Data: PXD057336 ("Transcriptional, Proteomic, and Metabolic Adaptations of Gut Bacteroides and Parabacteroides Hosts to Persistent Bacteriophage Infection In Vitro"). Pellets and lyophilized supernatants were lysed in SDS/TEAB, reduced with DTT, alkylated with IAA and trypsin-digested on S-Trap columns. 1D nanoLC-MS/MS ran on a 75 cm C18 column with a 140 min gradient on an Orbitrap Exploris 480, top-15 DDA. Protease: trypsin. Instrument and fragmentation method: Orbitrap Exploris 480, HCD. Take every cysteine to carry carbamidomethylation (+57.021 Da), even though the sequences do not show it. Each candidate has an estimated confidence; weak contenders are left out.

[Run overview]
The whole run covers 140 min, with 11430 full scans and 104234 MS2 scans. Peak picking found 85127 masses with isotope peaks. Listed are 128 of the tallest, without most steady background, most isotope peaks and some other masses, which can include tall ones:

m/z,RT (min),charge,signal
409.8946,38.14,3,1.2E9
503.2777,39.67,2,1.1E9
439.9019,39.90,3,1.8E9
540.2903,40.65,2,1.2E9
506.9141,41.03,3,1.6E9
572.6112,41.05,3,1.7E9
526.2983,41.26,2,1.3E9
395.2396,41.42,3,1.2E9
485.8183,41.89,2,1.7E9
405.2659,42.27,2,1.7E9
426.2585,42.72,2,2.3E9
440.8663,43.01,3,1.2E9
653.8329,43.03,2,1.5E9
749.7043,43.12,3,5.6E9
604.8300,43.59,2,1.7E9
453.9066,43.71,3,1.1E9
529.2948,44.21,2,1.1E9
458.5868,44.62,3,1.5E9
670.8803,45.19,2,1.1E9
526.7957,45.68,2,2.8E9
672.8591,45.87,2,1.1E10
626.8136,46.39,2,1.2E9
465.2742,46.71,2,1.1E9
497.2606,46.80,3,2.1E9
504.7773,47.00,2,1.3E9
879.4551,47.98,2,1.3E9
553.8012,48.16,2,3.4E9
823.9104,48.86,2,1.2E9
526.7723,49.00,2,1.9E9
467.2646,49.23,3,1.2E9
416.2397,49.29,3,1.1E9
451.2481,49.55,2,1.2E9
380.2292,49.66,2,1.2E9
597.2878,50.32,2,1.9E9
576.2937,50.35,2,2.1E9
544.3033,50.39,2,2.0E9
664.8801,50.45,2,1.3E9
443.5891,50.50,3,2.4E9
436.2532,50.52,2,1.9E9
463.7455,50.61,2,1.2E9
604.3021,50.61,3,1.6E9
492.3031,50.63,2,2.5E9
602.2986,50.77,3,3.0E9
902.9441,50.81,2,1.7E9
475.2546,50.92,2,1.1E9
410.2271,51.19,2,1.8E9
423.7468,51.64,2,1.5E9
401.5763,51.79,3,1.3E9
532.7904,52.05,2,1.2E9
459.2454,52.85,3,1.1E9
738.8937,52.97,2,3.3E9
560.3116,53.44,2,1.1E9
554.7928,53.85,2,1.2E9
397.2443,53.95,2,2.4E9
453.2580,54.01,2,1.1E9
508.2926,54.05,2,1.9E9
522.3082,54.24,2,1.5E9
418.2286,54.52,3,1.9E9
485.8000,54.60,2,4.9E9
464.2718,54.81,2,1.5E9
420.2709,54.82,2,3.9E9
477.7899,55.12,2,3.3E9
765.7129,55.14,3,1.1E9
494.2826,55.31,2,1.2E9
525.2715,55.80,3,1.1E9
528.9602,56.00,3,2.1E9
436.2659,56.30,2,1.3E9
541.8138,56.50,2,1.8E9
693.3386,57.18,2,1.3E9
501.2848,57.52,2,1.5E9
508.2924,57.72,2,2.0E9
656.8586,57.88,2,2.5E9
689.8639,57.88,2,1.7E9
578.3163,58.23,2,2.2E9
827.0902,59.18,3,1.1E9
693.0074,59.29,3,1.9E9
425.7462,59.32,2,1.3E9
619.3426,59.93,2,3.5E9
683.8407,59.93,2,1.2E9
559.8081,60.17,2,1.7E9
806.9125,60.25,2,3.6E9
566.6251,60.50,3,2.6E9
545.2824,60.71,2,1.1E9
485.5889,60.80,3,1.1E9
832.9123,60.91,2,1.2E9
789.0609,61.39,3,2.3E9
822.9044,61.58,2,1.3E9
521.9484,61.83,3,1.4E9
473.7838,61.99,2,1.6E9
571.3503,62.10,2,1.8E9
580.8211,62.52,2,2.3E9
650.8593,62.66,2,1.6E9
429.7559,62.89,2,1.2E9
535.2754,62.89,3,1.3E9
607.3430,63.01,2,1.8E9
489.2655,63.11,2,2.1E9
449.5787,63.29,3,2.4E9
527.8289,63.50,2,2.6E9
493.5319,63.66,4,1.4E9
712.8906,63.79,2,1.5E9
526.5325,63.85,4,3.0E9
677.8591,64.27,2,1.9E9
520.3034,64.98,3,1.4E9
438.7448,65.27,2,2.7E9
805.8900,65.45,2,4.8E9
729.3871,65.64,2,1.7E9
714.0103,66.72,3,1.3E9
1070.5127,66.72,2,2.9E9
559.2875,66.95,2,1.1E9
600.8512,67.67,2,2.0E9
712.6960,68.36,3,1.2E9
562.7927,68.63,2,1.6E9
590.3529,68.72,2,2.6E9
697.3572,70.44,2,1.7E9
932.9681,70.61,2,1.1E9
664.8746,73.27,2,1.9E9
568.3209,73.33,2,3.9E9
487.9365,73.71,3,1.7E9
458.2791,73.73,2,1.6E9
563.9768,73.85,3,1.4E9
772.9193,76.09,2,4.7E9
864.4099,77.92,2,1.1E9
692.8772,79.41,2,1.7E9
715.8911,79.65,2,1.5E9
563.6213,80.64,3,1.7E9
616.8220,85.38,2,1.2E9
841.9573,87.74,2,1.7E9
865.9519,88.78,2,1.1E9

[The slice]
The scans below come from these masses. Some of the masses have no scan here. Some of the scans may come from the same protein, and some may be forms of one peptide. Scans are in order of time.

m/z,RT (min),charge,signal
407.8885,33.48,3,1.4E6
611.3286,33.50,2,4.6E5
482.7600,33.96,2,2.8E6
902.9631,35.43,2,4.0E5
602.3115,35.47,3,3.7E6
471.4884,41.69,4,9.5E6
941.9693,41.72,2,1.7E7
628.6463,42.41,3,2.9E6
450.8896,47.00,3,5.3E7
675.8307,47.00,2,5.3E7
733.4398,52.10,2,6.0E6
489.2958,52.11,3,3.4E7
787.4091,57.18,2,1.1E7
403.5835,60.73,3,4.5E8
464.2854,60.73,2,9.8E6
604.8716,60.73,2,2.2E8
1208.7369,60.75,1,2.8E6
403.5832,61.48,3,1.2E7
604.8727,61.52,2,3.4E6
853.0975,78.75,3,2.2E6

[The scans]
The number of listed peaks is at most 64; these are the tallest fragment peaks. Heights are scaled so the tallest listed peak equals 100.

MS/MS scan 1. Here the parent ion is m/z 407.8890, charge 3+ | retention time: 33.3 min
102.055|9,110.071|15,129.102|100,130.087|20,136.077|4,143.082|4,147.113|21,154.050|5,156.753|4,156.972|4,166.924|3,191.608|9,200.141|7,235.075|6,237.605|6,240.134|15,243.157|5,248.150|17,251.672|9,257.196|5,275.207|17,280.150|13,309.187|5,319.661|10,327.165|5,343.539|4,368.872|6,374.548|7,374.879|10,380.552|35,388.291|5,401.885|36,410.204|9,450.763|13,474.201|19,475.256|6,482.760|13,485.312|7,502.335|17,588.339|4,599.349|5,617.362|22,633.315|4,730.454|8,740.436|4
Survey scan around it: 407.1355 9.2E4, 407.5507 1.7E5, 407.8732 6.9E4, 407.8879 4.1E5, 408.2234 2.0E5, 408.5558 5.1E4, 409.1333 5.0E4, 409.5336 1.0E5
Peak assignments: 147.113 -> y1, 275.207 -> y2, 388.291 -> y3, 502.335 -> y4, 251.672 -> y4++, 617.362 -> y5, 309.187 -> y5++, 730.454 -> y6, 482.760 -> y8++, 129.102 -> y1-H2O, 130.087 -> y1-NH3, 257.196 -> y2-H2O, 485.312 -> y4-NH3, 243.157 -> y4-NH3++, 599.349 -> y5-H2O, 450.763 -> y8-CH4SO++, 240.134 -> b2-H2O, 327.165 -> b3-H2O, 474.201 -> b4-H2O, 237.605 -> b4-H2O++, 102.055 -> a1, 401.885 -> parent-H2O+++, 235.075 -> int(SM[Oxidation])
Best match: EKSM[Oxidation]IDNIKK
Probability: 99%
Source protein: Uncharacterized protein (DWX27_04630, A0A412PDD9, Bacteroides intestinalis)

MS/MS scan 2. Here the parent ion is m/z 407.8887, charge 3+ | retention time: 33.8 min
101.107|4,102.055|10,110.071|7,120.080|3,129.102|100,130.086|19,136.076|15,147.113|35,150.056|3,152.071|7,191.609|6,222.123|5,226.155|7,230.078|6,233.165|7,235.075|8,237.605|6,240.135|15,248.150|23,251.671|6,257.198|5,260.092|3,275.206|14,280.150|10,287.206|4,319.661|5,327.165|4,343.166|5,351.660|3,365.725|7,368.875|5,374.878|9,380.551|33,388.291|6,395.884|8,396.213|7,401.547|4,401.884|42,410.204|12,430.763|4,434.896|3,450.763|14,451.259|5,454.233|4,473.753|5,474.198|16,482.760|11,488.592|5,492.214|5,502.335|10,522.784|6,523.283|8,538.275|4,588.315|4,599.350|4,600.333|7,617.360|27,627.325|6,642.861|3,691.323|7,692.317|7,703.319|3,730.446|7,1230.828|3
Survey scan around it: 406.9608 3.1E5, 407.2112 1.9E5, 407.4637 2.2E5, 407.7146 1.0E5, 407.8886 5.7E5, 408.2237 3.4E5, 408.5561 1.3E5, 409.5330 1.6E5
The same precursor as scan 1 and at about the same time. The peaks in common include scan 1's y1, y2, y3, y4, y4++, y5, y6 and y8++.
Peak assignments: 147.113 -> y1, 275.206 -> y2, 388.291 -> y3, 502.335 -> y4, 251.671 -> y4++, 617.360 -> y5, 730.446 -> y6, 365.725 -> y6++, 482.760 -> y8++, 492.214 -> b4, 538.275 -> b9++, 129.102 -> y1-H2O, 130.086 -> y1-NH3, 257.198 -> y2-H2O, 599.350 -> y5-H2O, 600.333 -> y5-NH3, 450.763 -> y8-CH4SO++, 473.753 -> y8-H2O++, 240.135 -> b2-H2O, 327.165 -> b3-H2O, 474.198 -> b4-H2O, 237.605 -> b4-H2O++, 351.660 -> b6-H2O++, 102.055 -> a1, 401.884 -> parent-H2O+++, 230.078 -> int(DN), 235.075 -> int(SM[Oxidation]), 101.107 -> immonium K
Best match: EKSM[Oxidation]IDNIKK
Probability: 99%
Source protein: Uncharacterized protein (DWX27_04630, A0A412PDD9, Bacteroides intestinalis)

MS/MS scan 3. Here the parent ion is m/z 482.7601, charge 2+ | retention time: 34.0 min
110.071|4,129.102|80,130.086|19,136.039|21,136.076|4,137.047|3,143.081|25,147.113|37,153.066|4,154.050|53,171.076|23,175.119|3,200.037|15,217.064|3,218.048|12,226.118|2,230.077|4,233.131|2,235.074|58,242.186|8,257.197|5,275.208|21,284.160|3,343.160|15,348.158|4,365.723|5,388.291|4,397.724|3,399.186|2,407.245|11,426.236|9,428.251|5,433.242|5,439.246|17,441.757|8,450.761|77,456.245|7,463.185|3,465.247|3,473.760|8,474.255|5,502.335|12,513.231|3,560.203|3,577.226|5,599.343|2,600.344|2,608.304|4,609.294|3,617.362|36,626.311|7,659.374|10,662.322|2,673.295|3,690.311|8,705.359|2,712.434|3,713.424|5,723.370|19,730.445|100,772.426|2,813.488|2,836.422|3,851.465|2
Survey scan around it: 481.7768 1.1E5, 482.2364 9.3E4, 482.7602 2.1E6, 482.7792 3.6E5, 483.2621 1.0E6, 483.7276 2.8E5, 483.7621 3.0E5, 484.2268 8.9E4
Relative to scan 2, the neutral mass is about 257.14 Da lighter. Recurring here: scan 2's y1, y2, y3, y4, y5, y6 and y6++. Shifted by that mass: that scan's b4 to 235.074 (b2 here).
Peak assignments: 147.113 -> y1, 275.208 -> y2, 388.291 -> y3, 502.335 -> y4, 617.362 -> y5, 730.445 -> y6, 365.723 -> y6++, 439.246 -> y7++, 235.074 -> b2, 348.158 -> b3, 463.185 -> b4, 577.226 -> b5, 690.311 -> b6, 129.102 -> y1-H2O, 130.086 -> y1-NH3, 257.197 -> y2-H2O, 712.434 -> y6-H2O, 713.424 -> y6-NH3, 407.245 -> y7-CH4SO++, 171.076 -> b2-CH4SO, 217.064 -> b2-H2O, 284.160 -> b3-CH4SO, 399.186 -> b4-CH4SO, 513.231 -> b5-CH4SO, 560.203 -> b5-NH3, 626.311 -> b6-CH4SO, 662.322 -> a6, 450.761 -> parent-CH4SO++, 230.077 -> int(DN), 242.186 -> int(IK), 343.160 -> int(IDN), 456.245 -> int(IDNI)
Best match: SM[Oxidation]IDNIKK
Probability: 99%
Source protein: Uncharacterized protein (DWX27_04630, A0A412PDD9, Bacteroides intestinalis)

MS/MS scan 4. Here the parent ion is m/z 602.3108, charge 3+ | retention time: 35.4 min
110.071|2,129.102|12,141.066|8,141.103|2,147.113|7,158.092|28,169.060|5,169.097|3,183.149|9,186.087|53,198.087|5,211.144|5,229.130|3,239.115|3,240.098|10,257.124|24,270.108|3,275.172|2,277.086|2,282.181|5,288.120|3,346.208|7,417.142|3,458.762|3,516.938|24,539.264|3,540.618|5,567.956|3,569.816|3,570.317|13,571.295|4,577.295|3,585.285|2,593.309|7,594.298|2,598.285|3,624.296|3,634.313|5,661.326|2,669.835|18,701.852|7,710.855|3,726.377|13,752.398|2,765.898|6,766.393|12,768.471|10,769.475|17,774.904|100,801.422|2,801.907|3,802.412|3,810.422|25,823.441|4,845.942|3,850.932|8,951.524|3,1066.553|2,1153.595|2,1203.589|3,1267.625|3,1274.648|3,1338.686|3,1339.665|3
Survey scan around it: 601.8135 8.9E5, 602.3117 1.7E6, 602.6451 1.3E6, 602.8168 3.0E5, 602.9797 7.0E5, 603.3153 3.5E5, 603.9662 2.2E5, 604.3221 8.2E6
Peak assignments: 147.113 -> y1, 275.172 -> y2, 346.208 -> y3, 624.296 -> y5, 752.398 -> y6, 951.524 -> y8, 1066.553 -> y9, 1153.595 -> y10, 577.295 -> y10++, 1267.625 -> y11, 634.313 -> y11++, 669.835 -> y12++, 726.377 -> y13++, 774.904 -> y14++, 516.938 -> y14+++, 810.422 -> y15++, 540.618 -> y15+++, 845.942 -> y16++, 186.087 -> b2, 257.124 -> b3, 129.102 -> y1-H2O, 661.326 -> y12-NH3++, 765.898 -> y14-H2O++, 766.393 -> y14-NH3++, 801.422 -> y15-H2O++, 801.907 -> y15-NH3++, 169.060 -> b2-NH3, 239.115 -> b3-H2O, 240.098 -> b3-NH3, 158.092 -> a2, 229.130 -> a3, 141.103 -> int(AP-CO), 169.097 -> int(AP), 183.149 -> int(PL-CO), 211.144 -> int(PL), 282.181 -> int(APL), 598.285 -> int(PLANSD), 802.412 -> y15-NH3++ isotope
Best match: NAAPLANSDKAKYDAQK
Probability: 99%
Source protein: Uncharacterized protein (DWX27_04630, A0A412PDD9, Bacteroides intestinalis)

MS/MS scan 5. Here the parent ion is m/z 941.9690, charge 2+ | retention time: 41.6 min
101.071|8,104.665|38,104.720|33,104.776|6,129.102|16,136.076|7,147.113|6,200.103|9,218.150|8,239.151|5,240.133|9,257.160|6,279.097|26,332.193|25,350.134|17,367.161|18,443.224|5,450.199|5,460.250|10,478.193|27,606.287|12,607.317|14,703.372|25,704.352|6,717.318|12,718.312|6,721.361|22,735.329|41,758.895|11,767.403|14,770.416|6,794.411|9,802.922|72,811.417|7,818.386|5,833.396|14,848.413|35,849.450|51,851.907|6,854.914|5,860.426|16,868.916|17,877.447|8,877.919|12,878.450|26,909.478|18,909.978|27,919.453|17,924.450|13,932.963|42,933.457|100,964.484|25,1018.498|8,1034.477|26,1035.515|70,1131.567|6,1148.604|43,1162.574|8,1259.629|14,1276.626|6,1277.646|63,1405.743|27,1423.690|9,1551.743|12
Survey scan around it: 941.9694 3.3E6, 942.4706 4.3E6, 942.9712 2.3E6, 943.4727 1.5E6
Peak assignments: 147.113 -> y1, 218.150 -> y2, 332.193 -> y3, 460.250 -> y4, 607.317 -> y5, 721.361 -> y6, 849.450 -> y7, 964.484 -> y8, 1035.515 -> y9, 1148.604 -> y10, 1277.646 -> y11, 1405.743 -> y12, 703.372 -> y12++, 767.403 -> y13++, 802.922 -> y14++, 279.097 -> b2, 350.134 -> b3, 478.193 -> b4, 606.287 -> b5, 735.329 -> b6, 848.413 -> b7, 919.453 -> b8, 1034.477 -> b9, 1162.574 -> b10, 1276.626 -> b11, 1423.690 -> b12, 1551.743 -> b13, 833.396 -> b14++, 868.916 -> b15++, 129.102 -> y1-H2O, 443.224 -> y4-NH3, 1018.498 -> y9-NH3, 1131.567 -> y10-NH3, 1259.629 -> y11-H2O, 758.895 -> y13-NH3++, 794.411 -> y14-NH3++, 717.318 -> b6-H2O, 450.199 -> a4, 932.963 -> parent-H2O++, 933.457 -> parent-NH3++, 200.103 -> int(AQ), 257.160 -> int(QK), 101.071 -> immonium Q, 136.076 -> immonium Y
Best match: YDAQKEIADKNFQNAK
Probability: 99%
Source protein: Uncharacterized protein (DWX27_04630, A0A412PDD9, Bacteroides intestinalis)

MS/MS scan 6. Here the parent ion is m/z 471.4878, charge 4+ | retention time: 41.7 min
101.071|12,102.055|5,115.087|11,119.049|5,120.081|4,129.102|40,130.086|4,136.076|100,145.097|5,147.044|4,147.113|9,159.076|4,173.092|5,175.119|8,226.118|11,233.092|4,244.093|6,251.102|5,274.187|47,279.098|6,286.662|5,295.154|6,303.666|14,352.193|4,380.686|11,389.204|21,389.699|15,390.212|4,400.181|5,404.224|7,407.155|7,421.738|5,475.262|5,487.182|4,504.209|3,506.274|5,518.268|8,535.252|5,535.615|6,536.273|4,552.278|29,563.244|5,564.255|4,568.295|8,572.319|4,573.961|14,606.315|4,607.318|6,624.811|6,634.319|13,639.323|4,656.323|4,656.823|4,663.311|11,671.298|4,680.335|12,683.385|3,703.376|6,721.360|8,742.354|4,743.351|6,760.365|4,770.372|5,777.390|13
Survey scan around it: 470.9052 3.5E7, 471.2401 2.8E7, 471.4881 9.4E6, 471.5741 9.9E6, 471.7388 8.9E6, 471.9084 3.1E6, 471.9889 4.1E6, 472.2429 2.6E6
Same neutral mass as scan 5, in a different charge state and at about the same time. Shared peaks include that scan's b2, y1, y5, y6 and y12++.
Peak assignments: 147.113 -> y1, 607.318 -> y5, 721.360 -> y6, 518.268 -> y9++, 639.323 -> y11++, 703.376 -> y12++, 535.615 -> y14+++, 573.961 -> y15+++, 279.098 -> b2, 129.102 -> y1-H2O, 130.086 -> y1-NH3, 251.102 -> a2, 390.212 -> int(KNF), 101.071 -> immonium Q, 102.055 -> immonium E, 120.081 -> immonium F, 136.076 -> immonium Y
Best match: YDAQKEIADKNFQNAK
Probability: 99%
Source protein: Uncharacterized protein (DWX27_04630, A0A412PDD9, Bacteroides intestinalis)
Probably mixed in: VKNEYPQYDVR [z=3] - 175.119 -> y1, 274.187 -> y2, 552.278 -> y4, 634.319 -> b5, 680.335 -> y5, 777.390 -> y6

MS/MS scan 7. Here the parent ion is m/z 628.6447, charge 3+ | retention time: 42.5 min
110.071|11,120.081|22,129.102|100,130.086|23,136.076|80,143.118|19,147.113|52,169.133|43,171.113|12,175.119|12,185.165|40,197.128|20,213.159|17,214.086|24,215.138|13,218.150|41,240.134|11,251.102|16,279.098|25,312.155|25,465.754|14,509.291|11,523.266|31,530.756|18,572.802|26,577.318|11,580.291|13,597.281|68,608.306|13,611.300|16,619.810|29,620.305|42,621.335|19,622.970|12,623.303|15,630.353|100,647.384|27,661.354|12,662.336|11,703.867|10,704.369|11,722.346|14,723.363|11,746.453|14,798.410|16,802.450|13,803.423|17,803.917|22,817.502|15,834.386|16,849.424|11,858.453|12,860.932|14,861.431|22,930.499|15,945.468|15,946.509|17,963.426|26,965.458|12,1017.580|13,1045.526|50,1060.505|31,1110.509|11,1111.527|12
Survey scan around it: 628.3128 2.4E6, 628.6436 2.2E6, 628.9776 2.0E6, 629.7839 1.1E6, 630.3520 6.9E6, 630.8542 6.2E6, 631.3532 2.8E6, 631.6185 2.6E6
Against scan 5, the neutral mass is about 0.99 Da heavier. The peaks in common include scan 5's b2, y1 and y2. Moved by the same mass, divided by the ion's charge: scan 5's y5 to 608.306, y6 to 722.346, y12++ to 703.867.
Peak assignments: 147.113 -> y1, 218.150 -> y2, 608.306 -> y5, 722.346 -> y6, 703.867 -> y12++, 860.932 -> y15++, 279.098 -> b2, 129.102 -> y1-H2O, 130.086 -> y1-NH3, 251.102 -> a2, 622.970 -> parent-NH3+++, 120.081 -> immonium F, 136.076 -> immonium Y, 623.303 -> parent-NH3+++ isotope, 704.369 -> y12++ isotope, 861.431 -> y15++ isotope
Best match: YDAQKEIADKNFQN[Deamidated]AK
Probability: 95%
Source protein: Uncharacterized protein (DWX27_04630, A0A412PDD9, Bacteroides intestinalis)

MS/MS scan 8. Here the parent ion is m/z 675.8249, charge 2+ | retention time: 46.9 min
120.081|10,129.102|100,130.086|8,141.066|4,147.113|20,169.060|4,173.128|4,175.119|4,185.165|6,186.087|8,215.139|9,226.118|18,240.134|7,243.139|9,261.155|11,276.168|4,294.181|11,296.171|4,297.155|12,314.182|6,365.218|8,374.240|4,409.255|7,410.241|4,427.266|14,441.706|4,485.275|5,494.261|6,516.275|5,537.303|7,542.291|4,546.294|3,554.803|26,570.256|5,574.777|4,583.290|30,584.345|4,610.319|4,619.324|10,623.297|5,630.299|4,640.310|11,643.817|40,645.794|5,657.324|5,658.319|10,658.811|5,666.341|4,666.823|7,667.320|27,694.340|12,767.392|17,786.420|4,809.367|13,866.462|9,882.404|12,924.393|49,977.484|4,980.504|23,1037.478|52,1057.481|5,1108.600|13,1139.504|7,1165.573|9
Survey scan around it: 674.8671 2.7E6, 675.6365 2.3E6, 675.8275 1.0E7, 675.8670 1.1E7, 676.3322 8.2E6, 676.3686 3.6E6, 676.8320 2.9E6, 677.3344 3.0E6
Peak assignments: 147.113 -> y1, 294.181 -> y2, 365.218 -> y3, 494.261 -> y4, 623.297 -> y5, 694.340 -> y6, 809.367 -> y7, 924.393 -> y8, 1037.478 -> y9, 1165.573 -> y10, 583.290 -> y10++, 640.310 -> y11++, 186.087 -> b2, 314.182 -> b3, 427.266 -> b4, 542.291 -> b5, 657.324 -> b6, 1057.481 -> b10, 129.102 -> y1-H2O, 130.086 -> y1-NH3, 276.168 -> y2-H2O, 574.777 -> y10-NH3++, 169.060 -> b2-NH3, 296.171 -> b3-H2O, 297.155 -> b3-NH3, 409.255 -> b4-H2O, 410.241 -> b4-NH3, 666.823 -> parent-H2O++, 667.320 -> parent-NH3++, 120.081 -> immonium F
Best match: ANKLDDAEEAFK
Probability: 90%
Source protein: Uncharacterized protein (DWX27_04630, A0A412PDD9, Bacteroides intestinalis)
Probably mixed in: IEKNVTEYLNK [z=2] - 261.155 -> y2, 374.240 -> y3, 537.303 -> y4, 666.341 -> y5, 767.392 -> y6, 866.462 -> y7, 980.504 -> y8, 1108.600 -> y9

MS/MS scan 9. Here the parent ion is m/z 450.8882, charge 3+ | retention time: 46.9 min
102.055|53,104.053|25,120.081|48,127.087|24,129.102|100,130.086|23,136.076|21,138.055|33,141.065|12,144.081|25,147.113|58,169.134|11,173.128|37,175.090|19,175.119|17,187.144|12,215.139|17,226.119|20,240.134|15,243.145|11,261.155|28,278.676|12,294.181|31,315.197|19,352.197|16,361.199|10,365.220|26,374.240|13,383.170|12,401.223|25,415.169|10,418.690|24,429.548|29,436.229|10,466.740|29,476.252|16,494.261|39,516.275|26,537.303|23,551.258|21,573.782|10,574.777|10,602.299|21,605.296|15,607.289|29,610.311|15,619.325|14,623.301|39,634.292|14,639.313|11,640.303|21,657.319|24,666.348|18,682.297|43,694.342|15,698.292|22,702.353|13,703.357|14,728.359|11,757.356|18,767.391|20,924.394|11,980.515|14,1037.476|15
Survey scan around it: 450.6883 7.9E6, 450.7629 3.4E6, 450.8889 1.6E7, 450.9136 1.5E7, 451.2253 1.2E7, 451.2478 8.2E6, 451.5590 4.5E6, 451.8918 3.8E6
The same neutral mass as scan 8, in a different charge state and at about the same time. Shared peaks include scan 8's y2, y3, y4, y5, y6, y8, y9 and y11++.
Peak assignments: 147.113 -> y1, 294.181 -> y2, 365.220 -> y3, 494.261 -> y4, 623.301 -> y5, 694.342 -> y6, 924.394 -> y8, 1037.476 -> y9, 640.303 -> y11++, 657.319 -> b6, 728.359 -> b7, 129.102 -> y1-H2O, 130.086 -> y1-NH3, 476.252 -> y4-H2O, 605.296 -> y5-H2O, 574.777 -> y10-NH3++, 639.313 -> b6-H2O, 102.055 -> immonium E, 120.081 -> immonium F
Best match: ANKLDDAEEAFK
Probability: 99%
Source protein: Uncharacterized protein (DWX27_04630, A0A412PDD9, Bacteroides intestinalis)
Probably mixed in: IEKNVTEYLNK [z=3] - 261.155 -> y2, 374.240 -> y3, 537.303 -> y4, 666.348 -> y5, 767.391 -> y6

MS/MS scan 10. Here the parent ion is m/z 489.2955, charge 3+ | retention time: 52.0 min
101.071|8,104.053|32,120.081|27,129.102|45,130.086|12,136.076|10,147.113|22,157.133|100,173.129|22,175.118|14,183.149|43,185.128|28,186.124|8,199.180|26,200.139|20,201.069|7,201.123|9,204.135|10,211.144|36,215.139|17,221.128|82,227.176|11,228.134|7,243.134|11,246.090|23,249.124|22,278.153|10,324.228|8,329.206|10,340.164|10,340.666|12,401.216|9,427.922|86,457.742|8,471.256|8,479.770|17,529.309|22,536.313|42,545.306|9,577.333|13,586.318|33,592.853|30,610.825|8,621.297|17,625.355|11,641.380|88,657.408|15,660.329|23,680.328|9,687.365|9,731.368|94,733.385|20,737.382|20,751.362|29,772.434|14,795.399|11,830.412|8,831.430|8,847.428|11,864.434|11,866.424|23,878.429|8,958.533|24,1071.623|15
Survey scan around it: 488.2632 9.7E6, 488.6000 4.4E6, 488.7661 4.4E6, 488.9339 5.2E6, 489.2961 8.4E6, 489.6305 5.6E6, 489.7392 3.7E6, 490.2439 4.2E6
Peak assignments: 147.113 -> y1, 529.309 -> y4, 657.408 -> y5, 329.206 -> y5++, 772.434 -> y6, 958.533 -> y8, 479.770 -> y8++, 1071.623 -> y9, 536.313 -> y9++, 592.853 -> y10++, 641.380 -> y11++, 427.922 -> y11+++, 185.128 -> b2, 129.102 -> y1-H2O, 130.086 -> y1-NH3, 471.256 -> y8-NH3++, 157.133 -> a2, 324.228 -> int(LPL), 625.355 -> int(PLLSVD)
Best match: ALPLLSVDKPREK
Probability: 99%
Source protein: Uncharacterized protein (DWX27_04630, A0A412PDD9, Bacteroides intestinalis)

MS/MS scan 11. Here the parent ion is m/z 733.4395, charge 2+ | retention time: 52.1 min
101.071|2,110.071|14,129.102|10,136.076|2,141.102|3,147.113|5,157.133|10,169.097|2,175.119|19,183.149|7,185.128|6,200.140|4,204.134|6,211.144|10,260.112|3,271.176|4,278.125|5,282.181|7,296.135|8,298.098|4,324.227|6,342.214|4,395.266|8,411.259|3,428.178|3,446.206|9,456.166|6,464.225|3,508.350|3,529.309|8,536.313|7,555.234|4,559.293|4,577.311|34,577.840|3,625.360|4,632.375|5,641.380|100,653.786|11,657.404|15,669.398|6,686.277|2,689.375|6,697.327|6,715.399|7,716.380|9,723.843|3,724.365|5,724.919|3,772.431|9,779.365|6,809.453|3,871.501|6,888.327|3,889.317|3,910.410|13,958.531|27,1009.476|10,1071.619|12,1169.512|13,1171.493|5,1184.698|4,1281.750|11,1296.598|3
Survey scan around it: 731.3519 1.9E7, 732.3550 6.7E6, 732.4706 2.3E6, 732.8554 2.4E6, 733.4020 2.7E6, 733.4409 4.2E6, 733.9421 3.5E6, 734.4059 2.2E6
The same neutral mass as scan 10, at another charge and at about the same time. Shared peaks include that scan's y1, y4, y5, y6, y8, y9, y9++ and y11++.
Peak assignments: 147.113 -> y1, 529.309 -> y4, 657.404 -> y5, 772.431 -> y6, 871.501 -> y7, 958.531 -> y8, 1071.619 -> y9, 536.313 -> y9++, 1184.698 -> y10, 1281.750 -> y11, 641.380 -> y11++, 185.128 -> b2, 282.181 -> b3, 395.266 -> b4, 508.350 -> b5, 129.102 -> y1-H2O, 632.375 -> y11-H2O++, 157.133 -> a2, 183.149 -> int(LP-CO), 211.144 -> int(LP), 324.227 -> int(LPL), 411.259 -> int(PLLS), 625.360 -> int(PLLSVD)
Best match: ALPLLSVDKPREK
Probability: 99%
Source protein: Uncharacterized protein (DWX27_04630, A0A412PDD9, Bacteroides intestinalis)

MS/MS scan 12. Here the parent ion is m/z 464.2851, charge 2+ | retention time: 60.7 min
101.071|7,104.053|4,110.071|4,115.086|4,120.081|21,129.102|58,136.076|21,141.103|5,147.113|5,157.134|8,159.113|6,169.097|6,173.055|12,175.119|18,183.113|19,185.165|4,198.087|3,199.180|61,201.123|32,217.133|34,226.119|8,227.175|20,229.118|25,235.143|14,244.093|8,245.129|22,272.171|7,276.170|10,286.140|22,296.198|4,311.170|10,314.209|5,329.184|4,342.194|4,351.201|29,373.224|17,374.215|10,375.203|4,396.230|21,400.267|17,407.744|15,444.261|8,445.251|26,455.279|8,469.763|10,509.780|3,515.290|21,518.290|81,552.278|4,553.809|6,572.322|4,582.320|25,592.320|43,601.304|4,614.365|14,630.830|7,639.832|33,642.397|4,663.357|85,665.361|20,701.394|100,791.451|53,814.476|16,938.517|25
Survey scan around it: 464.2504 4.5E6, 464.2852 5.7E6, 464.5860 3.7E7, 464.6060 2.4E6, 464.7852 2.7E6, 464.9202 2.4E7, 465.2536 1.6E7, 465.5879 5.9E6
Peak assignments: 175.119 -> y1, 272.171 -> y2, 400.267 -> y3, 515.290 -> y4, 614.365 -> y5, 701.394 -> y6, 351.201 -> y6++, 814.476 -> y7, 407.744 -> y7++, 227.175 -> b2, 314.209 -> b3, 342.194 -> y6-H2O++, 296.198 -> b3-H2O, 199.180 -> a2, 455.279 -> parent-H2O++
Best match: LLSVDKPR
Probability: 99%
Source protein: Uncharacterized protein (DWX27_04630, A0A412PDD9, Bacteroides intestinalis)

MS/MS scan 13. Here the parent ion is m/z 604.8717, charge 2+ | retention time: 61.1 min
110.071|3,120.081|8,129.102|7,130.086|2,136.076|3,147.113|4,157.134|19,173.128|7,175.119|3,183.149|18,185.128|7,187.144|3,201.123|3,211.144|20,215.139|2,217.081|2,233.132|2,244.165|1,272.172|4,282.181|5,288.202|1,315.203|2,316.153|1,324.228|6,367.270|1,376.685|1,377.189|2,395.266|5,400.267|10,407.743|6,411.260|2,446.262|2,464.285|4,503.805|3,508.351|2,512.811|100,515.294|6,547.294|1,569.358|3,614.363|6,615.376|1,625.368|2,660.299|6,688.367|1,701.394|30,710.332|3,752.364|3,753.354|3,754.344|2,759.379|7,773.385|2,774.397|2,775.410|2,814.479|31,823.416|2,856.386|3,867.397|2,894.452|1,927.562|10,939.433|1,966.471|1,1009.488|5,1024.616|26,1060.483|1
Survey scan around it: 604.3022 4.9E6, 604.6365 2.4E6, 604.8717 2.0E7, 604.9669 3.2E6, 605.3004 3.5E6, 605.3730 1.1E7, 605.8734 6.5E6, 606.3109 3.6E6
Relative to scan 11, the neutral mass is about 257.14 Da lighter. Recurring here: scan 11's b2, b3, b4 and b5. Shifted by that mass: that scan's y4 to 272.172 (y2 here), y5 to 400.267 (y3 here), y6 to 515.294 (y4 here), y7 to 614.363 (y5 here), y8 to 701.394 (y6 here).
Peak assignments: 175.119 -> y1, 272.172 -> y2, 400.267 -> y3, 515.294 -> y4, 614.363 -> y5, 701.394 -> y6, 814.479 -> y7, 407.743 -> y7++, 927.562 -> y8, 464.285 -> y8++, 1024.616 -> y9, 512.811 -> y9++, 569.358 -> y10++, 185.128 -> b2, 282.181 -> b3, 395.266 -> b4, 508.351 -> b5, 503.805 -> y9-H2O++, 157.134 -> a2, 367.270 -> a4, 183.149 -> int(LP-CO), 211.144 -> int(LP), 324.228 -> int(LPL), 411.260 -> int(PLLS)
Best match: ALPLLSVDKPR
Probability: 99%
Source protein: Uncharacterized protein (DWX27_04630, A0A412PDD9, Bacteroides intestinalis)
Probably mixed in: SIDALYAEAEK [z=2] - 147.113 -> y1, 201.123 -> b2, 316.153 -> b3, 710.332 -> y6, 823.416 -> y7, 894.452 -> y8, 1009.488 -> y9

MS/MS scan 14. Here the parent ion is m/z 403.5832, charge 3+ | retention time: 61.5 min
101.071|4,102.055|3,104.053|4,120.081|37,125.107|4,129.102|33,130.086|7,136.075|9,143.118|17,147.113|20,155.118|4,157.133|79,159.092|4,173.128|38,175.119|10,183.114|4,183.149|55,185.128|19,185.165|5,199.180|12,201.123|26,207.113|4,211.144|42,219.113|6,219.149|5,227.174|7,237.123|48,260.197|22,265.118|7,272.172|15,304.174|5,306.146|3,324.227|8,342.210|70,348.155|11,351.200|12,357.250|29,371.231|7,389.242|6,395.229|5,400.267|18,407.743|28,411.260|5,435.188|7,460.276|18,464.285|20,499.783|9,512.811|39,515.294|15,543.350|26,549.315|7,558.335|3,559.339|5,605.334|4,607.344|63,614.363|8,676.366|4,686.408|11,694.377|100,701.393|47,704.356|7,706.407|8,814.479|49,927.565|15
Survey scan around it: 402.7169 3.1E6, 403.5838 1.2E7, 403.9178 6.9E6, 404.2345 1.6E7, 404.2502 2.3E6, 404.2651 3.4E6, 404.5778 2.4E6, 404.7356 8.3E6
The same neutral mass as scan 13, in a different charge state and at about the same time. Shared peaks include that scan's y4, y5, y6, y7, y7++, y8, y8++ and y9++.
Peak assignments: 175.119 -> y1, 272.172 -> y2, 400.267 -> y3, 515.294 -> y4, 614.363 -> y5, 701.393 -> y6, 351.200 -> y6++, 814.479 -> y7, 407.743 -> y7++, 927.565 -> y8, 464.285 -> y8++, 512.811 -> y9++, 342.210 -> y9+++, 185.128 -> b2, 157.133 -> a2, 324.227 -> int(LPL), 411.260 -> int(PLLS)
Best match: ALPLLSVDKPR
Probability: 99%
Source protein: Uncharacterized protein (DWX27_04630, A0A412PDD9, Bacteroides intestinalis)
Probably mixed in: LSFAEIK [z=2] - 147.113 -> y1, 201.123 -> b2, 260.197 -> y2, 389.242 -> y3, 460.276 -> y4, 607.344 -> y5, 694.377 -> y6

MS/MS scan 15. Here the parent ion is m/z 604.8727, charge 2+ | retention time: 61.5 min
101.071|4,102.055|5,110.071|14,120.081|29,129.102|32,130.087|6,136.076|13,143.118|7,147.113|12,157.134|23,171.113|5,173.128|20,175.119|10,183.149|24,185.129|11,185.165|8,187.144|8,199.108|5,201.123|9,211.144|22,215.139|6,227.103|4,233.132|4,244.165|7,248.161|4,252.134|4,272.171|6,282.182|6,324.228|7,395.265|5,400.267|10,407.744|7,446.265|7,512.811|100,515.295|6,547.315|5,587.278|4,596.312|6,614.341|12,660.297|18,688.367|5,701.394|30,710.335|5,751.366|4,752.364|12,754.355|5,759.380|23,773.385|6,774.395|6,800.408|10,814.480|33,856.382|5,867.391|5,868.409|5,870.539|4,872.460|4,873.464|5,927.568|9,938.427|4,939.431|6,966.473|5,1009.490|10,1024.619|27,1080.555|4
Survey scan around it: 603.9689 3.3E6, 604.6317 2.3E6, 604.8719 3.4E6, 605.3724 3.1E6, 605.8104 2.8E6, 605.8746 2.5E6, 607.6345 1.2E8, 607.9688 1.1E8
Same precursor as scan 13 and at about the same time. The peaks in common include that scan's y3, y4, y6, y7, y7++, y8, y9 and y9++.
Peak assignments: 175.119 -> y1, 272.171 -> y2, 400.267 -> y3, 515.295 -> y4, 701.394 -> y6, 814.480 -> y7, 407.744 -> y7++, 927.568 -> y8, 1024.619 -> y9, 512.811 -> y9++, 185.129 -> b2, 282.182 -> b3, 395.265 -> b4, 157.134 -> a2, 324.228 -> int(LPL)
Best match: ALPLLSVDKPR
Probability: 99%
Source protein: Uncharacterized protein (DWX27_04630, A0A412PDD9, Bacteroides intestinalis)

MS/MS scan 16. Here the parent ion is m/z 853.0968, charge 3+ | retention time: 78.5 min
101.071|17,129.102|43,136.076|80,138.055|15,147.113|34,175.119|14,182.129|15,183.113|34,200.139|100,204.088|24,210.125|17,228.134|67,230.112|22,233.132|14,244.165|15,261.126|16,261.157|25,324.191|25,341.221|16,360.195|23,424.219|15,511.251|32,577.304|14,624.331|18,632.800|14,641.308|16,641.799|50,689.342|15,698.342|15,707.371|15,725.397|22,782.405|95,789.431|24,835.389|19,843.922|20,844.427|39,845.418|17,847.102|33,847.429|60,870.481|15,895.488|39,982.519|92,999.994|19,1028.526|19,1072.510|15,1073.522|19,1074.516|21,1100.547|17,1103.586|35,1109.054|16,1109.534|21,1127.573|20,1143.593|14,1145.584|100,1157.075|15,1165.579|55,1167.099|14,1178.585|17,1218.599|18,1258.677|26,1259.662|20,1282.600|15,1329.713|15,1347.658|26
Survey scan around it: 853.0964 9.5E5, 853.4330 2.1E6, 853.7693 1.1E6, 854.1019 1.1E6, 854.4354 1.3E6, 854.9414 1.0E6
Peak assignments: 147.113 -> y1, 261.157 -> y2, 424.219 -> y3, 511.251 -> y4, 624.331 -> y5, 782.405 -> y7, 895.488 -> y8, 982.519 -> y9, 1145.584 -> y10, 1258.677 -> y11, 1329.713 -> y12, 1073.522 -> y19++, 1165.579 -> y21++, 228.134 -> b2, 341.221 -> b3, 129.102 -> y1-H2O, 707.371 -> y6-H2O, 1127.573 -> y10-H2O, 1157.075 -> y21-NH3++, 210.125 -> b2-H2O, 324.191 -> b3-NH3, 1282.600 -> b12-NH3, 641.308 -> b12-H2O++, 641.799 -> b12-NH3++, 698.342 -> b13-NH3++, 101.071 -> a1, 200.139 -> a2, 847.102 -> parent-H2O+++, 847.429 -> parent-NH3+++, 136.076 -> immonium Y
Best match: QVLADDEKNTNALYSLGTLSYNK
Probability: 99%
Source protein: Uncharacterized protein (DWX27_04630, A0A412PDD9, Bacteroides intestinalis)

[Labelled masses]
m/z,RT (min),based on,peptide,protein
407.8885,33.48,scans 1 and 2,EKSM[Oxidation]IDNIKK,Uncharacterized protein (A0A412PDD9)
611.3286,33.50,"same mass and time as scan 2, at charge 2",EKSM[Oxidation]IDNIKK,Uncharacterized protein (A0A412PDD9)
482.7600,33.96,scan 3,SM[Oxidation]IDNIKK,Uncharacterized protein (A0A412PDD9)
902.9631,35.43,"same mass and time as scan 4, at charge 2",NAAPLANSDKAKYDAQK,Uncharacterized protein (A0A412PDD9)
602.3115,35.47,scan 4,NAAPLANSDKAKYDAQK,Uncharacterized protein (A0A412PDD9)
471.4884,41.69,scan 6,YDAQKEIADKNFQNAK,Uncharacterized protein (A0A412PDD9)
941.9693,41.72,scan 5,YDAQKEIADKNFQNAK,Uncharacterized protein (A0A412PDD9)
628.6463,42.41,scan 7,YDAQKEIADKNFQN[Deamidated]AK,Uncharacterized protein (A0A412PDD9)
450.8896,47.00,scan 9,ANKLDDAEEAFK,Uncharacterized protein (A0A412PDD9)
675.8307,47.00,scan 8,ANKLDDAEEAFK,Uncharacterized protein (A0A412PDD9)
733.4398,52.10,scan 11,ALPLLSVDKPREK,Uncharacterized protein (A0A412PDD9)
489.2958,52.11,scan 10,ALPLLSVDKPREK,Uncharacterized protein (A0A412PDD9)
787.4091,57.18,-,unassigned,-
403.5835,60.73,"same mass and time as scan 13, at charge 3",ALPLLSVDKPR,Uncharacterized protein (A0A412PDD9)
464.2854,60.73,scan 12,LLSVDKPR,Uncharacterized protein (A0A412PDD9)
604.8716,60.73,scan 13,ALPLLSVDKPR,Uncharacterized protein (A0A412PDD9)
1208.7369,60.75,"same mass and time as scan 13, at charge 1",ALPLLSVDKPR,Uncharacterized protein (A0A412PDD9)
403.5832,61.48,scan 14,ALPLLSVDKPR,Uncharacterized protein (A0A412PDD9)
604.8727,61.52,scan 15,ALPLLSVDKPR,Uncharacterized protein (A0A412PDD9)
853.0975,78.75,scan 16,QVLADDEKNTNALYSLGTLSYNK,Uncharacterized protein (A0A412PDD9)

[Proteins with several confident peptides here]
- Scans 1, 2, 3, 4, 5, 6, 7, 8, 9, 10, 11, 12, 13, 14, 15 and 16: 9 peptides of Uncharacterized protein (DWX27_04630, A0A412PDD9, Bacteroides intestinalis). These scans cover residues 147-181, 188-215 and 221-241 of its 251 residues.